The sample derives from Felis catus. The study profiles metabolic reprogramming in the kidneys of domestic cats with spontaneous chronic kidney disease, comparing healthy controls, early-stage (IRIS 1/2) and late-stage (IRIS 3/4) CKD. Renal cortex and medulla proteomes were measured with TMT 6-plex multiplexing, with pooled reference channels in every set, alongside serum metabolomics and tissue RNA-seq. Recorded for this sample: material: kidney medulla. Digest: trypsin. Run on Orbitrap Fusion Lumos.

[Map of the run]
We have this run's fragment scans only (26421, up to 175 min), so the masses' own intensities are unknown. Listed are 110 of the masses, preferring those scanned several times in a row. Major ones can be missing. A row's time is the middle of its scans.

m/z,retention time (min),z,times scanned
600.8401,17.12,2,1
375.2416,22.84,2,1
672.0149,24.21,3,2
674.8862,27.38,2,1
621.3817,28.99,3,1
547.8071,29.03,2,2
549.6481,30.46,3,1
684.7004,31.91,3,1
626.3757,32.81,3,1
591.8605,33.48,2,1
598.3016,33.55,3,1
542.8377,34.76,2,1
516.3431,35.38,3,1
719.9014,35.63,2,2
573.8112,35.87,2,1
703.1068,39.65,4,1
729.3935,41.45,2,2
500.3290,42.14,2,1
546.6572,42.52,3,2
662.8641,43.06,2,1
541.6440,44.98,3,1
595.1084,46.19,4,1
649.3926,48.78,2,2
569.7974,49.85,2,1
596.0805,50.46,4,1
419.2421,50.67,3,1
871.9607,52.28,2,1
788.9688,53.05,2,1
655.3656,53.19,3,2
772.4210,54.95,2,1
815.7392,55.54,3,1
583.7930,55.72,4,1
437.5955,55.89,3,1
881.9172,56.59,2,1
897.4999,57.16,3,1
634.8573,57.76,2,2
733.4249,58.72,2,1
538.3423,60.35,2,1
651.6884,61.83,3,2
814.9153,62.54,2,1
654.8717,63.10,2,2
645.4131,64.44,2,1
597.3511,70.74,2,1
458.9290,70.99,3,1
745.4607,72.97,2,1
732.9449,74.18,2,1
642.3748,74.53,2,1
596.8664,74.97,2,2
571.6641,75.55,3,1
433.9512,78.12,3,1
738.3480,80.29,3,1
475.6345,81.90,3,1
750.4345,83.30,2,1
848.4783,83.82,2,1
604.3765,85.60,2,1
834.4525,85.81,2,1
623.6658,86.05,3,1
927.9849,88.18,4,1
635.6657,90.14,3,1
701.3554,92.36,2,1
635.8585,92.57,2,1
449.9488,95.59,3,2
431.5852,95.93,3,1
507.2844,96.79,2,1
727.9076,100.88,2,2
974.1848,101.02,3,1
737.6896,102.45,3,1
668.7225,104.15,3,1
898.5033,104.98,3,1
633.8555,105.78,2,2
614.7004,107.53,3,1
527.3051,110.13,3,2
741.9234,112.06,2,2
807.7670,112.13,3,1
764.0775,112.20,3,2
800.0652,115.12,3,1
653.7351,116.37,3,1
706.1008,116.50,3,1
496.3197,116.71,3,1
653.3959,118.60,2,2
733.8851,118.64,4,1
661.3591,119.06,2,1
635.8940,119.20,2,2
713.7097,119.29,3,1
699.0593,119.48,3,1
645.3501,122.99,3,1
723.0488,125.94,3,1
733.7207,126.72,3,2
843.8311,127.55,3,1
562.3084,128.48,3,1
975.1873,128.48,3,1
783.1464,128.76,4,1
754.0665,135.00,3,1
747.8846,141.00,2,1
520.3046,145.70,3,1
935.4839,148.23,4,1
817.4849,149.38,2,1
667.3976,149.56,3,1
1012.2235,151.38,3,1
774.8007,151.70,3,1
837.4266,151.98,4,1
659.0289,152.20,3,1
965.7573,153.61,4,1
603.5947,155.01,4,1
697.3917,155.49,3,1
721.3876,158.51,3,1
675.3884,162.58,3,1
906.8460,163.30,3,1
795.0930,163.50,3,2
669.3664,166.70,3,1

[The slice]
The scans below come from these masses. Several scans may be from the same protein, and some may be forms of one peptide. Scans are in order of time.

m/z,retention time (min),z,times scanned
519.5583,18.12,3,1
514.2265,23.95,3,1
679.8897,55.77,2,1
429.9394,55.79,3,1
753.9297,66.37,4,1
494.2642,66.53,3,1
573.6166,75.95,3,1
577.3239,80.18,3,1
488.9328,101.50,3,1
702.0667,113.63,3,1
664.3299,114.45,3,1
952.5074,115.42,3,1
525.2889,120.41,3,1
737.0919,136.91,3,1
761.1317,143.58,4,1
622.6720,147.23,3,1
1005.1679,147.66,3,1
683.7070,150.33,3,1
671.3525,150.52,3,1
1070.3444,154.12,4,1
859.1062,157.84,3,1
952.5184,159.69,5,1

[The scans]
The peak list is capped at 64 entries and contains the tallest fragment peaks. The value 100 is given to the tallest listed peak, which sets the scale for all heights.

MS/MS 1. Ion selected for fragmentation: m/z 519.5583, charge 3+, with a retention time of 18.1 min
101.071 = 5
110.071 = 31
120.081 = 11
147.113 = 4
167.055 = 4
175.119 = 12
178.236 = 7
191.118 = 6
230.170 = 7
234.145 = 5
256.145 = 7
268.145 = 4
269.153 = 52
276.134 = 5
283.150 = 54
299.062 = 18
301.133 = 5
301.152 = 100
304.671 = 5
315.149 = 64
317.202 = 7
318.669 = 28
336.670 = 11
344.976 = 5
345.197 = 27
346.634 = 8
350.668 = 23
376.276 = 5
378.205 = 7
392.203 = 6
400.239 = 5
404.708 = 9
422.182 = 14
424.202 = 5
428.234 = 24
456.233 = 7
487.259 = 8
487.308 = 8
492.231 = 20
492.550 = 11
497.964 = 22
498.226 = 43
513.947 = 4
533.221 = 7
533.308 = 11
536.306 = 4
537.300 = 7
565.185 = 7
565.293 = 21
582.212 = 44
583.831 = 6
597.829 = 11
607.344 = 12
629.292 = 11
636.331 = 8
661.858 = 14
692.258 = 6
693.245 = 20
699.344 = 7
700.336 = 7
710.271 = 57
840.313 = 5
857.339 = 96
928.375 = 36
Peptide: [TMT6plex]-DM[Oxidation]HAFQC[Carbamidomethyl]SC[Carbamidomethyl]R (0.99)
From: Phenazine biosynthesis like protein domain containing (PBLD, A0ABI7ZBV2)
Fragment assignments: [(101.071, "Imm-Q"), (110.071, "Imm-H"), (120.081, "Imm-F"), (175.119, "y1"), (230.170, "tag ion"), (276.134, "int. FQ"), (315.149, "b3^2+"), (317.202, "a1"), (345.197, "b1"), (346.634, "y5-H2O^2+"), (350.668, "b4^2+"), (422.182, "y3"), (424.202, "b5^2+"), (428.234, "b2-CH4SO"), (492.231, "b2"), (498.226, "parent-CH4SO^3+"), (533.221, "y8^2+"), (565.185, "y4-NH3"), (565.293, "b3-CH4SO"), (582.212, "y4"), (629.292, "b3"), (636.331, "b4-CH4SO"), (692.258, "y5-H2O"), (693.245, "y5-NH3"), (710.271, "y5"), (840.313, "y6-NH3"), (857.339, "y6"), (928.375, "y7")]

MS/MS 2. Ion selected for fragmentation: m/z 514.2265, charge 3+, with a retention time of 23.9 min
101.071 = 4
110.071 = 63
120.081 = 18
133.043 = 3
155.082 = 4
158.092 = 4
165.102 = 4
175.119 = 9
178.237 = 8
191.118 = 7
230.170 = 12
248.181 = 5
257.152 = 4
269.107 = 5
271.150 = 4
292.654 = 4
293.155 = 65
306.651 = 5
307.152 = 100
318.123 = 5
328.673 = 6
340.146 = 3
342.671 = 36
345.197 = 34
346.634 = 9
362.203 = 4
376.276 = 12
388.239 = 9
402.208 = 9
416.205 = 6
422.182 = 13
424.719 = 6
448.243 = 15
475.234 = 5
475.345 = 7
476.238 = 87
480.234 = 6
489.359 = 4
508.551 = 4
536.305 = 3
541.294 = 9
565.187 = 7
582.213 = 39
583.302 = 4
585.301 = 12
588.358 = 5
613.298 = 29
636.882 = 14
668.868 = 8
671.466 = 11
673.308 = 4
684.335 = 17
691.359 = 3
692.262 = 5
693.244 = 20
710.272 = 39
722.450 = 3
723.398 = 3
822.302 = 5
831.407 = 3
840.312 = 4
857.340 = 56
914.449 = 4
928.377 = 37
Compared with scan 1, this peptide measures about 16.00 Da lighter. Recurring here: scan 1's b1, y1, y3, y4, y5, y6 and y7. Shifted by that mass, divided by the ion's charge: that scan's b2 to 476.238, b3 to 613.298, b3^2+ to 307.152, b4^2+ to 342.671, b5^2+ to 416.205.
Peptide: [TMT6plex]-DMHAFQC[Carbamidomethyl]SC[Carbamidomethyl]R (0.99)
From: Phenazine biosynthesis like protein domain containing (PBLD, A0ABI7ZBV2)
Fragment assignments: [(101.071, "Imm-Q"), (110.071, "Imm-H"), (120.081, "Imm-F"), (133.043, "Imm-C(cam)"), (158.092, "y1-NH3"), (175.119, "y1"), (230.170, "tag ion"), (269.107, "int. MH"), (307.152, "b3^2+"), (318.123, "y2-NH3"), (340.146, "int. MHA"), (342.671, "b4^2+"), (345.197, "b1"), (346.634, "y5-H2O^2+"), (416.205, "b5^2+"), (422.182, "y3"), (448.243, "a2"), (476.238, "b2"), (480.234, "b6^2+"), (508.551, "parent-NH3^3+"), (565.187, "y4-NH3"), (582.213, "y4"), (585.301, "a3"), (613.298, "b3"), (684.335, "b4"), (692.262, "y5-H2O"), (693.244, "y5-NH3"), (710.272, "y5"), (831.407, "b5"), (840.312, "y6-NH3"), (857.340, "y6"), (928.377, "y7")]

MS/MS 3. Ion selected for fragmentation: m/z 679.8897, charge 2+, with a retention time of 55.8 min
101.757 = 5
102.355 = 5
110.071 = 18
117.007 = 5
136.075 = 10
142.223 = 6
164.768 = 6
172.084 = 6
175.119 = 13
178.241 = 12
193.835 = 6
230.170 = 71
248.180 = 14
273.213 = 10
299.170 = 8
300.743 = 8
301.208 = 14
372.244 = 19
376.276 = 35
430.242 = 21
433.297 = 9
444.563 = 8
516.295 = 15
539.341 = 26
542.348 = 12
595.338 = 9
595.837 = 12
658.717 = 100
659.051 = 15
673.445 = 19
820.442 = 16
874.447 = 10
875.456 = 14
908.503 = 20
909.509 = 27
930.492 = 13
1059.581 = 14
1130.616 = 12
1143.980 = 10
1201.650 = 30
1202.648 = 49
Peptide: [TMT6plex]-AALGYDYK[TMT6plex] (0.99)
From: SH3 domain-containing protein (HCLS1, A0ABI7YSE6)
Fragment assignments: [(136.075, "Imm-Y"), (230.170, "tag ion"), (273.213, "a1"), (301.208, "b1"), (372.244, "b2"), (376.276, "y1"), (539.341, "y2"), (542.348, "b4"), (820.442, "b6"), (874.447, "y5")]

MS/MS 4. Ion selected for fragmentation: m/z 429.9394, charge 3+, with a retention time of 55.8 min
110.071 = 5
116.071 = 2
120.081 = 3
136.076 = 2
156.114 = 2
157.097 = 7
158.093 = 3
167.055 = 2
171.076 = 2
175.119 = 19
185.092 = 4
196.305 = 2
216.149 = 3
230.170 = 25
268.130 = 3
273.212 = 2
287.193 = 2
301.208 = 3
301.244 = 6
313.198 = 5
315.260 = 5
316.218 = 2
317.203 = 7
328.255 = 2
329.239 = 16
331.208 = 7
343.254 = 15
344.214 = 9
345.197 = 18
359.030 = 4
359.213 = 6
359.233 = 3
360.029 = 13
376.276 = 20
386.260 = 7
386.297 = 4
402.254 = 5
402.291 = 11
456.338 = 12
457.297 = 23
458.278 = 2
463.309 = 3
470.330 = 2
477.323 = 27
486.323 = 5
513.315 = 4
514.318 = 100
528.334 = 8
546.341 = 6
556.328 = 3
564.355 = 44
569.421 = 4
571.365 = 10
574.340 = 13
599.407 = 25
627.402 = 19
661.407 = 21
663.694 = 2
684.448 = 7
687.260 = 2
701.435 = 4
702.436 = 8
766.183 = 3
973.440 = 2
Peptide: [TMT6plex]-GGLGLPSTK[TMT6plex] (0.99)
From: Ubiquinol-cytochrome c reductase core protein 2 (UQCRC2, A0ABI7YQ76)
Fragment assignments: [(157.097, "int. PS-CO"), (185.092, "int. PS"), (230.170, "tag ion"), (287.193, "b1"), (316.218, "a2"), (331.208, "y4^2+"), (344.214, "b2"), (376.276, "y1"), (457.297, "b3"), (477.323, "y2"), (486.323, "a4"), (514.318, "b4"), (546.341, "y3-H2O"), (564.355, "y3"), (599.407, "a5"), (627.402, "b5"), (661.407, "y4")]

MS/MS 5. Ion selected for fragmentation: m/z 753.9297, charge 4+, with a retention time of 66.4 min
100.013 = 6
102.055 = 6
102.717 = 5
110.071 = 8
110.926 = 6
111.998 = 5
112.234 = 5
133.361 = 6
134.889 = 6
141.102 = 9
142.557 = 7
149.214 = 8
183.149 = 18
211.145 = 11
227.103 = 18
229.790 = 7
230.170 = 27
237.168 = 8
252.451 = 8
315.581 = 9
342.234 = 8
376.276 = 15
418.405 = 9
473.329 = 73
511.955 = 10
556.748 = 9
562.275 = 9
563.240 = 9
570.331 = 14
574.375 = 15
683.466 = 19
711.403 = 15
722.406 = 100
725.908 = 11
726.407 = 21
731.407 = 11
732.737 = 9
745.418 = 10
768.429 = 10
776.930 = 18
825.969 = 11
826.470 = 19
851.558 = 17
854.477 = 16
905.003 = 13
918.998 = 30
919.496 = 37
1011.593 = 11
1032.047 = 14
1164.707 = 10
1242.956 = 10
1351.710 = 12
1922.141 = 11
Peptide: [TMT6plex]-SHEAK[TMT6plex]QPVDTVGEPEVPAPLPK[TMT6plex] (0.99)
From: SH3 domain-containing protein (HCLS1, A0ABI7YSE6)
Fragment assignments: [(102.055, "Imm-E"), (110.071, "Imm-H"), (230.170, "tag ion"), (237.168, "y2^2+"), (342.234, "y4^2+"), (376.276, "y1"), (473.329, "y2"), (570.331, "b6^2+"), (683.466, "y4"), (725.908, "b9^2+"), (825.969, "b11^2+"), (826.470, "b11^2+ isotope"), (851.558, "y6"), (854.477, "b12^2+"), (918.998, "b13^2+"), (919.496, "b13^2+ isotope"), (1011.593, "b5"), (1032.047, "b15^2+")]

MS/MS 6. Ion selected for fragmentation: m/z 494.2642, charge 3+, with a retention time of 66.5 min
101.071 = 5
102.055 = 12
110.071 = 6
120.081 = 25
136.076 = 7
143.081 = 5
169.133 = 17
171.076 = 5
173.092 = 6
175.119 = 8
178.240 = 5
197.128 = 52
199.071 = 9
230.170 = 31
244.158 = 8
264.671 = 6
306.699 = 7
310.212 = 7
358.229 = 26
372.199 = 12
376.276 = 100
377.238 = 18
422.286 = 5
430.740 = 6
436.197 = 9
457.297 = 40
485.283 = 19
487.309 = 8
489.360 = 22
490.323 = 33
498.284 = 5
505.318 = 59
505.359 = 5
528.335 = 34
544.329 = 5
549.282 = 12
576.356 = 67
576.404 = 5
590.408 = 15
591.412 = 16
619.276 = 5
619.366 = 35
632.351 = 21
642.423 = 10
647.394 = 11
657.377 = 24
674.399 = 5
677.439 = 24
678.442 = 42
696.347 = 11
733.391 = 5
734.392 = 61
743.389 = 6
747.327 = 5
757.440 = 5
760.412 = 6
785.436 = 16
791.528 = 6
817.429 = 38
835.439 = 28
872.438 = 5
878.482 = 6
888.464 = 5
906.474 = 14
Peptide: [TMT6plex]-QVAEQFLNM[Oxidation]R (0.99)
From: Ubiquinol-cytochrome c reductase core protein 2 (UQCRC2, A0ABI7YQ76)
Fragment assignments: [(101.071, "Imm-Q"), (102.055, "Imm-E"), (120.081, "Imm-F"), (175.119, "y1"), (230.170, "tag ion"), (358.229, "b1"), (372.199, "y3-CH4SO"), (436.197, "y3"), (457.297, "b2"), (485.283, "y4-CH4SO"), (528.335, "b3"), (549.282, "y4"), (632.351, "y5-CH4SO"), (657.377, "b4"), (696.347, "y5"), (757.440, "a5"), (760.412, "y6-CH4SO"), (785.436, "b5")]

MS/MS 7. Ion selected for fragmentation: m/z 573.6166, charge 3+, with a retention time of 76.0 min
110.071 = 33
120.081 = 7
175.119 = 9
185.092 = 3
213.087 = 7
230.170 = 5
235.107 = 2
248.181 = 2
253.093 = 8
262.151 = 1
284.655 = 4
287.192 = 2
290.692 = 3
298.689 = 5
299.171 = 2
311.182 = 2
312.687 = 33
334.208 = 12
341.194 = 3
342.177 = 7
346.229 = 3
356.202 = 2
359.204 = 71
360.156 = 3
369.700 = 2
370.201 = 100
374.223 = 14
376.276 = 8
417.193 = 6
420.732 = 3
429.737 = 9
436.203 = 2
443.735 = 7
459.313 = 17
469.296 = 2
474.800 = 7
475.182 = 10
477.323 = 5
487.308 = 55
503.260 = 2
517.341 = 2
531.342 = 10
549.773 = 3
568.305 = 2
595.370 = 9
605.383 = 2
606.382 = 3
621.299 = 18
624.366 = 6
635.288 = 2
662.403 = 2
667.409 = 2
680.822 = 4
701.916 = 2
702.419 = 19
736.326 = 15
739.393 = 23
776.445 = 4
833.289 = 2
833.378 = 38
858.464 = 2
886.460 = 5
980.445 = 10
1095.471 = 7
Peptide: [TMT6plex]-GSIHDFPDFDPSR (0.99)
From: Annexin (ANXA6, A0ABI7Y8N5)
Fragment assignments: [(110.071, "Imm-H"), (120.081, "Imm-F"), (175.119, "y1"), (185.092, "int. PS"), (213.087, "int. PD"), (230.170, "tag ion"), (253.093, "int. HD"), (262.151, "y2"), (287.192, "b1"), (312.687, "b4^2+"), (341.194, "y3-H2O"), (342.177, "y3-NH3"), (346.229, "a2"), (359.204, "y3"), (360.156, "y6-NH3^2+"), (370.201, "b5^2+"), (374.223, "b2"), (417.193, "y7^2+"), (443.735, "b6^2+"), (459.313, "a3"), (469.296, "b3-H2O"), (475.182, "int. DFPD"), (487.308, "b3"), (549.773, "b8^2+"), (621.299, "y5"), (624.366, "b4"), (680.822, "b10^2+"), (736.326, "y6"), (739.393, "b5"), (833.378, "y7"), (858.464, "a6"), (886.460, "b6"), (980.445, "y8"), (1095.471, "y9")]

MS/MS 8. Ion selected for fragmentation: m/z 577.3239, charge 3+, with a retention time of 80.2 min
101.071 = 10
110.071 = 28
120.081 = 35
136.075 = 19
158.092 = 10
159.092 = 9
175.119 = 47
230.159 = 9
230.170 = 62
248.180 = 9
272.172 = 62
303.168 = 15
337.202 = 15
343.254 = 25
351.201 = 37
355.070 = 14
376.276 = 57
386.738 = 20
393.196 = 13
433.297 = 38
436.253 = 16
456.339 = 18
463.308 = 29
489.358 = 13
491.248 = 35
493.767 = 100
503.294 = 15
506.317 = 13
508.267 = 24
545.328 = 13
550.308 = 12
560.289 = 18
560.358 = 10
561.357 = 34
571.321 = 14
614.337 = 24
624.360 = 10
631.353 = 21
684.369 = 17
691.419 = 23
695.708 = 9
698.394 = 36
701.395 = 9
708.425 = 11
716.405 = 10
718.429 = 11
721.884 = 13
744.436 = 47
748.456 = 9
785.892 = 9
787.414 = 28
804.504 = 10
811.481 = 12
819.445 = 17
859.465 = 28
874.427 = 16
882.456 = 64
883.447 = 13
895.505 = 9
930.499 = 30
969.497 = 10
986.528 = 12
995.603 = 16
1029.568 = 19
Peptide: [TMT6plex]-RWEVADLQSQLR (0.99)
From: Ubiquinol-cytochrome c reductase core protein 2 (UQCRC2, A0ABI7YQ76)
Fragment assignments: [(101.071, "Imm-Q"), (158.092, "y1-NH3"), (159.092, "Imm-W"), (175.119, "y1"), (230.170, "tag ion"), (351.201, "b3^2+"), (436.253, "b5^2+"), (493.767, "b6^2+"), (503.294, "y4"), (550.308, "b7^2+"), (571.321, "parent-H2O^3+"), (614.337, "b8^2+"), (631.353, "y5"), (684.369, "b3-NH3"), (701.395, "b3"), (721.884, "b10^2+"), (744.436, "y6"), (859.465, "y7"), (930.499, "y8"), (969.497, "b6-NH3"), (986.528, "b6"), (1029.568, "y9")]

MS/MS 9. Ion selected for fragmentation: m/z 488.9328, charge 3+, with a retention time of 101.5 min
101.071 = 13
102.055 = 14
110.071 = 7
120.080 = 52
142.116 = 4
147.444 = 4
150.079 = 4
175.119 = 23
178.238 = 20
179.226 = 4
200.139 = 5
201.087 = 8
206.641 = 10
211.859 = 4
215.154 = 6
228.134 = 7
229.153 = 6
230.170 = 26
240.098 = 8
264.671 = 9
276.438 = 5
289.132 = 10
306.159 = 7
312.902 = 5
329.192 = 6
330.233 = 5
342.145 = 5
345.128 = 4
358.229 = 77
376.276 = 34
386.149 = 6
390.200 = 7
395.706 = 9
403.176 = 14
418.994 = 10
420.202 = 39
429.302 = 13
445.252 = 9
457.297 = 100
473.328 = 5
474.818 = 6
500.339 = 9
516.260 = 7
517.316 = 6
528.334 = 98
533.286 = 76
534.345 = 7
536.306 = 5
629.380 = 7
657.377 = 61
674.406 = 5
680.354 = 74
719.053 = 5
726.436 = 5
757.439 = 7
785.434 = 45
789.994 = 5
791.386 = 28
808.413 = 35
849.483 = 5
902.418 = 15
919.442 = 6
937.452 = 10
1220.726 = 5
Relative to scan 6, this peptide measures about 15.99 Da lighter. Shared peaks include scan 6's b1, b2, b3, b4, b5 and y1. Shifted by that mass: scan 6's y3 to 420.202, y4 to 533.286, y5 to 680.354.
Peptide: [TMT6plex]-QVAEQFLNMR (0.99)
From: Ubiquinol-cytochrome c reductase core protein 2 (UQCRC2, A0ABI7YQ76)
Fragment assignments: [(101.071, "Imm-Q"), (102.055, "Imm-E"), (120.080, "Imm-F"), (175.119, "y1"), (200.139, "int. LN-CO"), (201.087, "int. AE"), (228.134, "int. LN"), (230.170, "tag ion"), (289.132, "y2-NH3"), (306.159, "y2"), (330.233, "a1"), (358.229, "b1"), (403.176, "y3-NH3"), (420.202, "y3"), (429.302, "a2"), (457.297, "b2"), (500.339, "a3"), (516.260, "y4-NH3"), (528.334, "b3"), (533.286, "y4"), (629.380, "a4"), (657.377, "b4"), (680.354, "y5"), (757.439, "a5"), (785.434, "b5"), (791.386, "y6-NH3"), (808.413, "y6"), (919.442, "y7-H2O"), (937.452, "y7")]

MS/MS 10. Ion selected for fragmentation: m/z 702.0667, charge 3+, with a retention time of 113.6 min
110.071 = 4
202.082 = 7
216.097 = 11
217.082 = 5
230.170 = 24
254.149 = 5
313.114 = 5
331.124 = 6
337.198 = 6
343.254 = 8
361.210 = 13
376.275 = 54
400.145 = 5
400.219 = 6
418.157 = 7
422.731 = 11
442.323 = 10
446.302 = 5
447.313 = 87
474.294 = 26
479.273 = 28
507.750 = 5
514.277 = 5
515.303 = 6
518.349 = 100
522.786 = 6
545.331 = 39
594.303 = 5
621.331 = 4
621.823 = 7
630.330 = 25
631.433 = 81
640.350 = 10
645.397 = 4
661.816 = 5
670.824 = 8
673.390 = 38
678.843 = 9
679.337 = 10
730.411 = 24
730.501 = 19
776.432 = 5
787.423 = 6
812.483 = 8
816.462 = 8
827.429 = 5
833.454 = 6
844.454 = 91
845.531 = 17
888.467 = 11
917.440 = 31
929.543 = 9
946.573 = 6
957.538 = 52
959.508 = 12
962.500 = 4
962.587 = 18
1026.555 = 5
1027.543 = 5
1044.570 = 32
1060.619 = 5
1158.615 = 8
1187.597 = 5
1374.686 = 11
Peptide: [TMT6plex]-MIAQGNLSNTDVLAAK[TMT6plex] (0.99)
From: Ubiquinol-cytochrome c reductase core protein 2 (UQCRC2, A0ABI7YQ76)
Fragment assignments: [(202.082, "int. SN"), (216.097, "int. NT"), (217.082, "int. TD"), (230.170, "tag ion"), (313.114, "int. NTD-H2O"), (331.124, "int. NTD"), (361.210, "b1"), (376.275, "y1"), (418.157, "int. SNTD"), (446.302, "a2"), (447.313, "y2"), (474.294, "b2"), (518.349, "y3"), (545.331, "b3"), (631.433, "y4"), (645.397, "a4"), (673.390, "b4"), (730.411, "b5"), (730.501, "y5"), (816.462, "a6"), (827.429, "b6-NH3"), (844.454, "b6"), (845.531, "y6"), (929.543, "y7-NH3"), (946.573, "y7"), (957.538, "b7"), (1026.555, "b8-H2O"), (1027.543, "b8-NH3"), (1044.570, "b8"), (1060.619, "y8"), (1158.615, "b9"), (1374.686, "b11")]

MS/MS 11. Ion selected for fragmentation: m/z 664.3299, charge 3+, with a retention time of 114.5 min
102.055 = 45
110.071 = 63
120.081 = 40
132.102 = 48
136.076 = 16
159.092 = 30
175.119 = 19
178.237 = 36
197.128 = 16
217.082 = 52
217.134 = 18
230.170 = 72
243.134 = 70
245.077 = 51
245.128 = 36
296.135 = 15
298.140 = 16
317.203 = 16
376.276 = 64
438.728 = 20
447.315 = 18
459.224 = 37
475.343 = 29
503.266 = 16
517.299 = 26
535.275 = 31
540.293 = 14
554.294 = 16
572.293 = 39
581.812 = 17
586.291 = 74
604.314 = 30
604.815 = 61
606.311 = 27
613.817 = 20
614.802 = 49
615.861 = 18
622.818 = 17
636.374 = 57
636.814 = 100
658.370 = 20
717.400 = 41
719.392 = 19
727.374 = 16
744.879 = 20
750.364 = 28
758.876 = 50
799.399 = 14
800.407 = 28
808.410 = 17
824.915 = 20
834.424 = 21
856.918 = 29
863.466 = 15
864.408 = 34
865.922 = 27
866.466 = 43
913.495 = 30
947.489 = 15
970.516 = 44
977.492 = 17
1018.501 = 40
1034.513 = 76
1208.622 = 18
Peptide: [TMT6plex]-SM[Oxidation]AASGNLGHTPFVDEL (0.99)
From: Ubiquinol-cytochrome c reductase core protein 2 (UQCRC2, A0ABI7YQ76)
Fragment assignments: [(102.055, "Imm-E"), (110.071, "Imm-H"), (120.081, "Imm-F"), (132.102, "y1"), (230.170, "tag ion"), (243.134, "y2-H2O"), (296.135, "int. GHT"), (317.203, "b1"), (459.224, "int. PFVD"), (535.275, "b3"), (586.291, "b10^2+"), (606.311, "b4"), (636.814, "b11^2+"), (750.364, "b6"), (758.876, "b13^2+"), (799.399, "b14-H2O^2+"), (800.407, "b7-CH4SO"), (808.410, "b14^2+"), (856.918, "b15-H2O^2+"), (864.408, "b7"), (865.922, "b15^2+"), (913.495, "b8-CH4SO"), (970.516, "b9-CH4SO"), (977.492, "b8"), (1034.513, "b9"), (1208.622, "b11-CH4SO")]

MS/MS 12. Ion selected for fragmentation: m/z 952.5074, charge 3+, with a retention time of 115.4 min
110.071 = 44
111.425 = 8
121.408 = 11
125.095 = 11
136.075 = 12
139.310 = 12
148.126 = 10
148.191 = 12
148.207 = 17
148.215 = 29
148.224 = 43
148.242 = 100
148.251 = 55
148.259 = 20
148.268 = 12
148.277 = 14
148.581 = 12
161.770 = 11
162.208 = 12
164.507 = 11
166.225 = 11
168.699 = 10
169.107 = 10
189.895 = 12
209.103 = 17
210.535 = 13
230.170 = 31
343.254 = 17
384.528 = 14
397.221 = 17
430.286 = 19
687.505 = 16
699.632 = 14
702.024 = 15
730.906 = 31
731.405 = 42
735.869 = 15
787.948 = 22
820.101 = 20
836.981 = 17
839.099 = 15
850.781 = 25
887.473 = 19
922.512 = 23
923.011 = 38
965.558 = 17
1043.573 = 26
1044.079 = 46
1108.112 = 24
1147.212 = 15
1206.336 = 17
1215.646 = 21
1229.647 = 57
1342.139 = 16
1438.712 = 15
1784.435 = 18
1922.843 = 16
Peptide: [TMT6plex]-LSPGTSDTK[TMT6plex]DLVGNIEQNEHAGI at M+2 (0.85); another sequence or form (0.15)
From: Mannose receptor C-type 1 (MRC1, A0ABI7XE34)
Fragment assignments: [(110.071, "Imm-H"), (230.170, "tag ion"), (343.254, "b1"), (397.221, "y4"), (430.286, "b2"), (730.906, "b10^2+"), (731.405, "b10^2+ isotope"), (836.981, "b12^2+"), (887.473, "b7"), (922.512, "b14^2+"), (923.011, "b14^2+ isotope"), (1043.573, "b16^2+"), (1044.079, "b16^2+ isotope")]

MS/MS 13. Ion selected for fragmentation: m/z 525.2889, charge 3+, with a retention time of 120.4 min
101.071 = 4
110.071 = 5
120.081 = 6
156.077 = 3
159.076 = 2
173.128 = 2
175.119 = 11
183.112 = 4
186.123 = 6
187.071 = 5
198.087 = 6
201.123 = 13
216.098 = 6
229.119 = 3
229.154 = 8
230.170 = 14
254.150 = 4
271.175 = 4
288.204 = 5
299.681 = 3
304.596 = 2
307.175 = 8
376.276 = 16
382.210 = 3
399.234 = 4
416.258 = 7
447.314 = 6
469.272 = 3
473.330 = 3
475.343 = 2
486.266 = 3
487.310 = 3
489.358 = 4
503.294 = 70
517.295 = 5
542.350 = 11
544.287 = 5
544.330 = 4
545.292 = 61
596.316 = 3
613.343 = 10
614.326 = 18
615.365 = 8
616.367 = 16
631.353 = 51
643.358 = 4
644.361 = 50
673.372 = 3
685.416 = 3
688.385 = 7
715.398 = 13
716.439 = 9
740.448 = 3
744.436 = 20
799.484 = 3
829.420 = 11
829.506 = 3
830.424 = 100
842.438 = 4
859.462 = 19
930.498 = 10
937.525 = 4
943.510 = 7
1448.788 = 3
Compared with scan 8, this peptide measures about 156.11 Da lighter. Recurring here: that scan's y1, y4, y5, y6, y7 and y8. Shifted by that mass: scan 8's b3 to 545.292 (b2 here), b6 to 830.424 (b5 here).
Peptide: [TMT6plex]-WEVADLQSQLR (0.99)
From: Ubiquinol-cytochrome c reductase core protein 2 (UQCRC2, A0ABI7YQ76)
Fragment assignments: [(101.071, "Imm-Q"), (159.076, "int. AD-CO"), (175.119, "y1"), (187.071, "int. AD"), (198.087, "int. QS-H2O"), (201.123, "int. EV-CO"), (216.098, "int. QS"), (229.119, "int. EV"), (230.170, "tag ion"), (271.175, "y2-NH3"), (288.204, "y2"), (307.175, "y5-H2O^2+"), (399.234, "y3-NH3"), (486.266, "y4-NH3"), (503.294, "y4"), (517.295, "a2"), (545.292, "b2"), (613.343, "y5-H2O"), (614.326, "y5-NH3"), (616.367, "a3"), (631.353, "y5"), (644.361, "b3"), (715.398, "b4"), (744.436, "y6"), (830.424, "b5"), (842.438, "y7-NH3"), (859.462, "y7"), (930.498, "y8"), (943.510, "b6")]

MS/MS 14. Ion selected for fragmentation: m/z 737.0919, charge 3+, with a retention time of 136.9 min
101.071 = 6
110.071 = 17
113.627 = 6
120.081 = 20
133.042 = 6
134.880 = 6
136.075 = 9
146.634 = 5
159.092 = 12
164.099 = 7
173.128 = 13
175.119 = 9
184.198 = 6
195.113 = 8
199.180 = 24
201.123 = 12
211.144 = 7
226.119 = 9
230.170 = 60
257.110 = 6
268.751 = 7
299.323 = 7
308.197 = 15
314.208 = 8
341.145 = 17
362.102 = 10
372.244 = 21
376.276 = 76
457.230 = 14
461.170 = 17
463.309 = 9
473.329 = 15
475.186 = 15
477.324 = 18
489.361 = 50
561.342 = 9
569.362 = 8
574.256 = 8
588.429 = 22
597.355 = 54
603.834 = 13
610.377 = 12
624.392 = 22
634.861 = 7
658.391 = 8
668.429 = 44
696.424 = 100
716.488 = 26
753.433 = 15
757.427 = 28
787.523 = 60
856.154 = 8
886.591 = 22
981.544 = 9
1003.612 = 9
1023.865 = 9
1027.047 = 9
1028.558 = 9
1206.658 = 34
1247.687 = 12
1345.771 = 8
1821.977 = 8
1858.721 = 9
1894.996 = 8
Peptide: [TMT6plex]-AAPAGVPPLPQDLEFTK[TMT6plex] (0.99)
From: Ubiquinol-cytochrome c reductase core protein 2 (UQCRC2, A0ABI7YQ76)
Fragment assignments: [(101.071, "Imm-Q"), (120.081, "Imm-F"), (226.119, "int. PAG"), (230.170, "tag ion"), (308.197, "int. PPL"), (341.145, "int. PQD"), (372.244, "b2"), (376.276, "y1"), (477.324, "y2"), (569.362, "a5"), (597.355, "b5"), (603.834, "y8^2+"), (624.392, "y3"), (668.429, "a6"), (696.424, "b6"), (753.433, "y4"), (757.427, "y11^2+"), (981.544, "y6"), (1003.612, "b9"), (1206.658, "y8")]

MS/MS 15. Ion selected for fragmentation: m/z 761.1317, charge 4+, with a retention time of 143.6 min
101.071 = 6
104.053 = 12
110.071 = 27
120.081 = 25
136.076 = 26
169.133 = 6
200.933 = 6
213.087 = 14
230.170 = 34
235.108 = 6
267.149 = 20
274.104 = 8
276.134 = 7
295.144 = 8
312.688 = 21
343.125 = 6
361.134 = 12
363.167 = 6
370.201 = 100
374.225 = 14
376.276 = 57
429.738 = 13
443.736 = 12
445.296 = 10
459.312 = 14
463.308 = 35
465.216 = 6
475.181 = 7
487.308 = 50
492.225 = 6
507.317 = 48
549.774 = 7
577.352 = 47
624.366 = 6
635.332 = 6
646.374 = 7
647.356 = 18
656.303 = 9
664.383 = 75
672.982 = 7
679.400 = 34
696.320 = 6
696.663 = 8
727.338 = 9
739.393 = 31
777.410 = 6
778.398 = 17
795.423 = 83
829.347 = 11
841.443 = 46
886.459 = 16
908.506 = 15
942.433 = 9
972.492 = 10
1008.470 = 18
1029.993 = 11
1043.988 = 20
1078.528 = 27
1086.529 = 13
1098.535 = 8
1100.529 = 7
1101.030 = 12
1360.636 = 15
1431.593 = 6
Compared with scan 7, the neutral mass is about 1322.67 Da heavier. The peaks in common include scan 7's b3, b4, b4^2+, b5, b5^2+, b6, b6^2+ and b8^2+. Shifted by that mass, divided by the ion's charge: that scan's y7^2+ to 1078.528 (y17^2+ here).
Peptide: [TMT6plex]-GSIHDFPDFDPSRDAEALYTAMK[TMT6plex] (0.99)
From: Annexin (ANXA6, A0ABI7Y8N5)
Fragment assignments: [(104.053, "Imm-M"), (110.071, "Imm-H"), (120.081, "Imm-F"), (136.076, "Imm-Y"), (213.087, "int. PD"), (230.170, "tag ion"), (312.688, "b4^2+"), (370.201, "b5^2+"), (374.225, "b2"), (376.276, "y1"), (443.736, "b6^2+"), (459.312, "a3"), (475.181, "int. DFPD"), (487.308, "b3"), (507.317, "y2"), (549.774, "b8^2+"), (624.366, "b4"), (656.303, "int. PSRDAE"), (679.400, "y4"), (696.320, "b17^3+"), (739.393, "b5"), (841.443, "y13^2+"), (886.459, "b6"), (972.492, "y15^2+"), (1008.470, "b16^2+"), (1043.988, "b17^2+"), (1078.528, "y17^2+"), (1098.535, "b8"), (1100.529, "b18^2+"), (1101.030, "b18^2+ isotope"), (1360.636, "b10")]

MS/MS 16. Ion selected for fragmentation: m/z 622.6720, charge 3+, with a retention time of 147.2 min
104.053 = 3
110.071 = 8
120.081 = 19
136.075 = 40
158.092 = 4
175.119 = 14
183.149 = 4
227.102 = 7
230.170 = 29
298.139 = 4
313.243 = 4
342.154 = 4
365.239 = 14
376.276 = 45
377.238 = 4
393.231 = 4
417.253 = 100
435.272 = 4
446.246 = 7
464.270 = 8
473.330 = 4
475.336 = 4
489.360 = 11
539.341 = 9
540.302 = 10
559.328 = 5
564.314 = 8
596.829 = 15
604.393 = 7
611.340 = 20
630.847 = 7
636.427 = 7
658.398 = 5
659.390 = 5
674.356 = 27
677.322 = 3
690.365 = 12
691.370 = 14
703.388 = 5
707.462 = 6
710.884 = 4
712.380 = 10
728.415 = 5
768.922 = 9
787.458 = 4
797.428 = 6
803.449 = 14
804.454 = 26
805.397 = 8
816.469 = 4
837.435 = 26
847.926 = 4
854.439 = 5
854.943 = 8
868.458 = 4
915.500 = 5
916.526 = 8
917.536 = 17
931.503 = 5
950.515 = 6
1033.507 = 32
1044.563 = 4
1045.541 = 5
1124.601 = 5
Peptide: [TMT6plex]-SELDMLDIREIFR (0.99)
From: Annexin (ANXA6, A0ABI7Y8N5)
Fragment assignments: [(104.053, "Imm-M"), (120.081, "Imm-F"), (158.092, "y1-NH3"), (175.119, "y1"), (230.170, "tag ion"), (417.253, "y6^2+"), (435.272, "y3"), (446.246, "b2"), (559.328, "b3"), (564.314, "y4"), (596.829, "y9^2+"), (674.356, "b4"), (703.388, "y5-NH3"), (710.884, "y11^2+"), (805.397, "b5"), (816.469, "y6-NH3"), (837.435, "b12-H2O^2+"), (931.503, "y7-NH3"), (1033.507, "b7")]
Apparently also in the isolation window: [TMT6plex]-VESLQEEIAFLK[TMT6plex]/3 at m/z 622.03, with y1 376.276, y2 489.360, y3 636.427, b4 658.398, y4 707.462, b6 915.500

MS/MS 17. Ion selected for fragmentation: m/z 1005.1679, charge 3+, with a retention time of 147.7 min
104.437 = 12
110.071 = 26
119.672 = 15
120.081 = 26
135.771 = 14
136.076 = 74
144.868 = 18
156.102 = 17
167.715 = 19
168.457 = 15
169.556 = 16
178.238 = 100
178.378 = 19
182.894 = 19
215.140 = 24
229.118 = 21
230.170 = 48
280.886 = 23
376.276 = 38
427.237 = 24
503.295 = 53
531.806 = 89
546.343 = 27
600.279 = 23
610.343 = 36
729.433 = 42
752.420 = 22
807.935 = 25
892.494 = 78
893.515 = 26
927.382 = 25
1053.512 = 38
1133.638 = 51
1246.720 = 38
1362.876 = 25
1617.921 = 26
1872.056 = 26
Peptide: no reliable match

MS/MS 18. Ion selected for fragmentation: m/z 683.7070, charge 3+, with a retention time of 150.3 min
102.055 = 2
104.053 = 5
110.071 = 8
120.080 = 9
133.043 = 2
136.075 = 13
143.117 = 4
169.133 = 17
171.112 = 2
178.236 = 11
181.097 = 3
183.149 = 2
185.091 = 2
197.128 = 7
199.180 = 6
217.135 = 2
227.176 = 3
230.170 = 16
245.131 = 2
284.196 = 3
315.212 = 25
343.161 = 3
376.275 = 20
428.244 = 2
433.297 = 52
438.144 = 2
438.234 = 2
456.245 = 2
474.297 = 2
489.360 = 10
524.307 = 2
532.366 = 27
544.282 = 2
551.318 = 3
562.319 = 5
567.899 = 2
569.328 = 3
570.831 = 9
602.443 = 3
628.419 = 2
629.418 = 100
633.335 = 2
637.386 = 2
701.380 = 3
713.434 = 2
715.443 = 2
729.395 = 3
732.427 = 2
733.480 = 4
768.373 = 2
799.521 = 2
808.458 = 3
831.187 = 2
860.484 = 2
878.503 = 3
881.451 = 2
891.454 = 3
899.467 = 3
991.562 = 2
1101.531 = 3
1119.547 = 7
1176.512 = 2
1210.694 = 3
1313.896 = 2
Peptide: ILGLGDLGC[Carbamidomethyl]YGMGIPVGK[TMT6plex] (0.99)
From: Malic enzyme (ME3, A0ABI7YKI8)
Fragment assignments: [(104.053, "Imm-M"), (133.043, "Imm-C(cam)"), (136.075, "Imm-Y"), (143.117, "int. LG-CO"), (169.133, "int. PV-CO"), (171.112, "int. LG"), (197.128, "int. PV"), (199.180, "a2"), (227.176, "b2"), (230.170, "tag ion"), (284.196, "b3"), (315.212, "y4^2+"), (343.161, "int. GLGD"), (376.275, "y1"), (433.297, "y2"), (438.144, "int. GC[Carbamidomethyl]YG"), (532.366, "y3"), (551.318, "b6-H2O"), (569.328, "b6"), (629.418, "y4"), (799.521, "y6"), (881.451, "b9-H2O"), (899.467, "b9"), (1101.531, "b11-H2O"), (1119.547, "b11")]

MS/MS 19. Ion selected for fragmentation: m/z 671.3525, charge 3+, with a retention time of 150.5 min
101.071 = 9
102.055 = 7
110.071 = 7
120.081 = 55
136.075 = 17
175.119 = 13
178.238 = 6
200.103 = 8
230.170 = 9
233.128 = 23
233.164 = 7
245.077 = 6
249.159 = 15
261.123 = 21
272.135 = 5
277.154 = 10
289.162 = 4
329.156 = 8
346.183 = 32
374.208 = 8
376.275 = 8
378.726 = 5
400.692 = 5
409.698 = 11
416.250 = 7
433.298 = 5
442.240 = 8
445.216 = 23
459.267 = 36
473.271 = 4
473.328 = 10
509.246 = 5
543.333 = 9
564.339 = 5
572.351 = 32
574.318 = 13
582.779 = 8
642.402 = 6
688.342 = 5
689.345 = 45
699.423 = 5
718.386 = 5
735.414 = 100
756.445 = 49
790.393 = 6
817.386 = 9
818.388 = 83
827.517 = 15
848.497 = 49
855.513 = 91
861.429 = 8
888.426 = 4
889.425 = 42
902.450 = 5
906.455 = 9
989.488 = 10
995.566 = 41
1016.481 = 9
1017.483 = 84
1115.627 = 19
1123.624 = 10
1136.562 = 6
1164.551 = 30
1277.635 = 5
Peptide: [TMT6plex]-WGTDEAQFIYILGNR (0.99)
From: Annexin (ANXA6, A0ABI7Y8N5)
Fragment assignments: [(101.071, "Imm-Q"), (102.055, "Imm-E"), (120.081, "Imm-F"), (136.075, "Imm-Y"), (175.119, "y1"), (200.103, "int. AQ"), (230.170, "tag ion"), (245.077, "int. DE"), (249.159, "int. IY-CO"), (272.135, "y2-NH3"), (277.154, "int. IY"), (289.162, "y2"), (329.156, "y3-NH3"), (346.183, "y3"), (416.250, "b1"), (442.240, "y4-NH3"), (459.267, "y4"), (473.271, "b2"), (572.351, "y5"), (574.318, "b3"), (689.345, "b4"), (718.386, "y6-NH3"), (735.414, "y6"), (790.393, "y14-NH3^2+"), (818.388, "b5"), (848.497, "y7"), (861.429, "a6"), (889.425, "b6"), (989.488, "a7"), (995.566, "y8"), (1017.483, "b7"), (1123.624, "y9"), (1136.562, "a8"), (1164.551, "b8"), (1277.635, "b9")]

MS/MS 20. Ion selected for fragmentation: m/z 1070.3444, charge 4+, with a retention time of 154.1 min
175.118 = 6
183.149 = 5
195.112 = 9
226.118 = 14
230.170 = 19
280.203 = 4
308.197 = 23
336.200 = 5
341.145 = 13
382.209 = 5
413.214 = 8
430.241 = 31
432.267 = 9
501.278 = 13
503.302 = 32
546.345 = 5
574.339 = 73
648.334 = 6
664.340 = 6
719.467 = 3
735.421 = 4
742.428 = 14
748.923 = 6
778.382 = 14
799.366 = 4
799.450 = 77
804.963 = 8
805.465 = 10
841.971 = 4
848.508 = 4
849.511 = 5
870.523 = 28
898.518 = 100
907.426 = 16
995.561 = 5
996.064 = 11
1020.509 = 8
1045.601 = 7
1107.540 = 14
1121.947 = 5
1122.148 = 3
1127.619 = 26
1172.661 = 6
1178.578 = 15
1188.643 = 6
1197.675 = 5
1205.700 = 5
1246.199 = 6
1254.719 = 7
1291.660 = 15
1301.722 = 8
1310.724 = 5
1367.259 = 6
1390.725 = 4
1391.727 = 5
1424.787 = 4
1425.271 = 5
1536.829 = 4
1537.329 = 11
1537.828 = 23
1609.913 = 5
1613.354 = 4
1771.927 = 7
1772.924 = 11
Peptide: [TMT6plex]-TTAAPAGVPPLPQDLEFTK[TMT6plex]LPN[Deamidated]GLVIASLENYAPASR (0.75); another sequence or form (0.25)
From: Ubiquinol-cytochrome c reductase core protein 2 (UQCRC2, A0ABI7YQ76), if the peptide is right
Fragment assignments: [(175.118, "y1"), (195.112, "int. PP"), (226.118, "int. PQ"), (230.170, "tag ion"), (308.197, "int. PPL"), (341.145, "int. PQD"), (413.214, "y4-NH3"), (430.241, "y4"), (432.267, "b2"), (501.278, "y5"), (503.302, "b3"), (546.345, "a4"), (574.339, "b4"), (648.334, "int. PPLPQD"), (664.340, "y6"), (719.467, "int. FTK[TMT6plex]L"), (735.421, "int. EFTK[TMT6plex]"), (742.428, "b6"), (778.382, "y7"), (799.450, "b7"), (870.523, "a8"), (898.518, "b8"), (907.426, "y8"), (995.561, "b9"), (1020.509, "y9"), (1107.540, "y10"), (1122.148, "y19^2+"), (1127.619, "y29^3+"), (1172.661, "y20^2+"), (1178.578, "y11"), (1205.700, "b11"), (1246.199, "y21^2+"), (1291.660, "y12"), (1301.722, "y22-H2O^2+"), (1310.724, "y22^2+"), (1367.259, "y23^2+"), (1390.725, "y13"), (1391.727, "y13 isotope"), (1424.787, "y24^2+"), (1537.329, "y26^2+"), (1537.828, "y26^2+ isotope"), (1772.924, "y17")]

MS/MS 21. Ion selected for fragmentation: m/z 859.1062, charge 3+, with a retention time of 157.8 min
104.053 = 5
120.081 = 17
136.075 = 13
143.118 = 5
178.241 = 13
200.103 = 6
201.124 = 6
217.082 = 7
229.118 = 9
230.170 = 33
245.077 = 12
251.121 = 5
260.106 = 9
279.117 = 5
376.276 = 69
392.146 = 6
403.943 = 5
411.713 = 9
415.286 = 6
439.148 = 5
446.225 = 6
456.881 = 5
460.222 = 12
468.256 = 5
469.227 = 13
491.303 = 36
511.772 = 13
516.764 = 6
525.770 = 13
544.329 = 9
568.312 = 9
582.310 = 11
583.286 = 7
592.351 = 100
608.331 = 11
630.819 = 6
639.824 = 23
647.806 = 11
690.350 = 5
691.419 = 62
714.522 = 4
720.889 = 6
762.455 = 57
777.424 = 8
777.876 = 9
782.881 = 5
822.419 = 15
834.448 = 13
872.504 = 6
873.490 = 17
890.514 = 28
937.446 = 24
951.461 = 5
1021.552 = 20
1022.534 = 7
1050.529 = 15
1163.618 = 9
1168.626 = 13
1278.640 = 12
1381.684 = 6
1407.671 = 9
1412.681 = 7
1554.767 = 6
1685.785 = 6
Peptide: GK[TMT6plex]EYDDLLDEFMQAVTDK[TMT6plex] (0.98)
From: Malic enzyme (ME3, A0ABI7YKI8)
Fragment assignments: [(104.053, "Imm-M"), (120.081, "Imm-F"), (136.075, "Imm-Y"), (200.103, "int. QA"), (201.124, "int. VT"), (217.082, "int. TD"), (229.118, "int. DL"), (230.170, "tag ion"), (245.077, "int. DE"), (251.121, "int. FM-CO"), (260.106, "int. MQ"), (279.117, "int. FM"), (376.276, "y1"), (392.146, "int. DEF"), (411.713, "b5^2+"), (415.286, "b2"), (460.222, "b6-H2O^2+"), (469.227, "b6^2+"), (491.303, "y2"), (516.764, "b7-H2O^2+"), (525.770, "b7^2+"), (544.329, "b3"), (582.310, "b8^2+"), (592.351, "y3"), (630.819, "b9-H2O^2+"), (639.824, "b9^2+"), (691.419, "y4"), (762.455, "y5"), (777.876, "b11^2+"), (822.419, "b5"), (872.504, "y6-H2O"), (873.490, "y6-NH3"), (890.514, "y6"), (937.446, "b6"), (1021.552, "y7"), (1022.534, "a7"), (1050.529, "b7"), (1163.618, "b8"), (1168.626, "y8"), (1278.640, "b9"), (1407.671, "b10"), (1412.681, "y10"), (1685.785, "b12")]

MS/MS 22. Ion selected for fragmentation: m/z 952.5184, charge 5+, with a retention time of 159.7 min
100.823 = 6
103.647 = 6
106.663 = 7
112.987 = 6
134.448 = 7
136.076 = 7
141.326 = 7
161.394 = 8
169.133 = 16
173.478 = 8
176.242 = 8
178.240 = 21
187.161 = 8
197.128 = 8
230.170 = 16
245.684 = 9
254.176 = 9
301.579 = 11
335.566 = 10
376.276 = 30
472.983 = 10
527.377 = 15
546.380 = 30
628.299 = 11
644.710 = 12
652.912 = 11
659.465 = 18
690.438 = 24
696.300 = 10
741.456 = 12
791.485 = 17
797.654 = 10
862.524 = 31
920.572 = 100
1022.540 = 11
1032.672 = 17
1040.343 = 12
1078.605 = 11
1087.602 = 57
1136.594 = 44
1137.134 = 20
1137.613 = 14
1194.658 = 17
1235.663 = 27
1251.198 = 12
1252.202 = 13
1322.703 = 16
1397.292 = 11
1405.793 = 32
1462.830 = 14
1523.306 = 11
Peptide: [TMT6plex]-LALYTAC[Carbamidomethyl]GGVSPQQC[Carbamidomethyl]LPVLLDVGTNNEELLRDPLYIGLK[TMT6plex] (0.90)
From: Malic enzyme (ME3, A0ABI7YKI8)
Fragment assignments: [(136.076, "Imm-Y"), (169.133, "int. PV-CO"), (197.128, "int. PV"), (230.170, "tag ion"), (376.276, "y1"), (527.377, "b3"), (546.380, "y3"), (659.465, "y4"), (690.438, "b4"), (791.485, "b5"), (862.524, "b6"), (1032.672, "y7"), (1078.605, "y17-H2O^2+"), (1087.602, "y17^2+"), (1136.594, "b9"), (1137.134, "y18^2+"), (1194.658, "y19^2+"), (1235.663, "b10"), (1251.198, "y20^2+"), (1322.703, "b11"), (1397.292, "y23-NH3^2+"), (1405.793, "y23^2+")]

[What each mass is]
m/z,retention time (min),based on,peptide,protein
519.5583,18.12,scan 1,[TMT6plex]-DM[Oxidation]HAFQC[Carbamidomethyl]SC[Carbamidomethyl]R,PBLD
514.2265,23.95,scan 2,[TMT6plex]-DMHAFQC[Carbamidomethyl]SC[Carbamidomethyl]R,PBLD
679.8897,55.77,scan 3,[TMT6plex]-AALGYDYK[TMT6plex],HCLS1
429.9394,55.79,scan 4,[TMT6plex]-GGLGLPSTK[TMT6plex],UQCRC2
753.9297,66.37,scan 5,[TMT6plex]-SHEAK[TMT6plex]QPVDTVGEPEVPAPLPK[TMT6plex],HCLS1
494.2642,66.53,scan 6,[TMT6plex]-QVAEQFLNM[Oxidation]R,UQCRC2
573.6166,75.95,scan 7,[TMT6plex]-GSIHDFPDFDPSR,ANXA6
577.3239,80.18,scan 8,[TMT6plex]-RWEVADLQSQLR,UQCRC2
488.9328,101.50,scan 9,[TMT6plex]-QVAEQFLNMR,UQCRC2
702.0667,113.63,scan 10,[TMT6plex]-MIAQGNLSNTDVLAAK[TMT6plex],UQCRC2
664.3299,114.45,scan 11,[TMT6plex]-SM[Oxidation]AASGNLGHTPFVDEL,UQCRC2
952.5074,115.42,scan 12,[TMT6plex]-LSPGTSDTK[TMT6plex]DLVGNIEQNEHAGI at M+2,MRC1
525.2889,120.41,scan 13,[TMT6plex]-WEVADLQSQLR,UQCRC2
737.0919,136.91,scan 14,[TMT6plex]-AAPAGVPPLPQDLEFTK[TMT6plex],UQCRC2
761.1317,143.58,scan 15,[TMT6plex]-GSIHDFPDFDPSRDAEALYTAMK[TMT6plex],ANXA6
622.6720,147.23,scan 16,[TMT6plex]-SELDMLDIREIFR,ANXA6
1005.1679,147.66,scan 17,no label,-
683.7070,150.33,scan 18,ILGLGDLGC[Carbamidomethyl]YGMGIPVGK[TMT6plex],ME3
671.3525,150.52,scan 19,[TMT6plex]-WGTDEAQFIYILGNR,ANXA6
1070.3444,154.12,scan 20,[TMT6plex]-TTAAPAGVPPLPQDLEFTK[TMT6plex]LPN[Deamidated]GLVIASLENYAPASR (uncertain),"UQCRC2, if the peptide is right"
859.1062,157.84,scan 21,GK[TMT6plex]EYDDLLDEFMQAVTDK[TMT6plex],ME3
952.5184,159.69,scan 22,[TMT6plex]-LALYTAC[Carbamidomethyl]GGVSPQQC[Carbamidomethyl]LPVLLDVGTNNEELLRDPLYIGLK[TMT6plex],ME3

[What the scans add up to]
- Scans 3 and 5: 2 peptides of SH3 domain-containing protein (HCLS1, A0ABI7YSE6). These scans cover residues 171-178 and 275-296 of its 494 residues.
- Scans 4, 6, 8, 9, 10, 11, 13 and 14: 7 peptides of Ubiquinol-cytochrome c reductase core protein 2 (UQCRC2, A0ABI7YQ76). These scans cover residues 26-42, 148-159, 232-250, 360-375 and 437-453 of its 453 residues. Scan 20 may belong here too.
- Scans 7, 15, 16 and 19: 4 peptides of Annexin (ANXA6, A0ABI7Y8N5). These scans cover residues 79-101, 259-273 and 349-361 of its 734 residues.
- Scans 18, 21 and 22: 3 peptides of Malic enzyme (ME3, A0ABI7YKI8). These scans cover residues 289-345 and 351-368 of its 702 residues.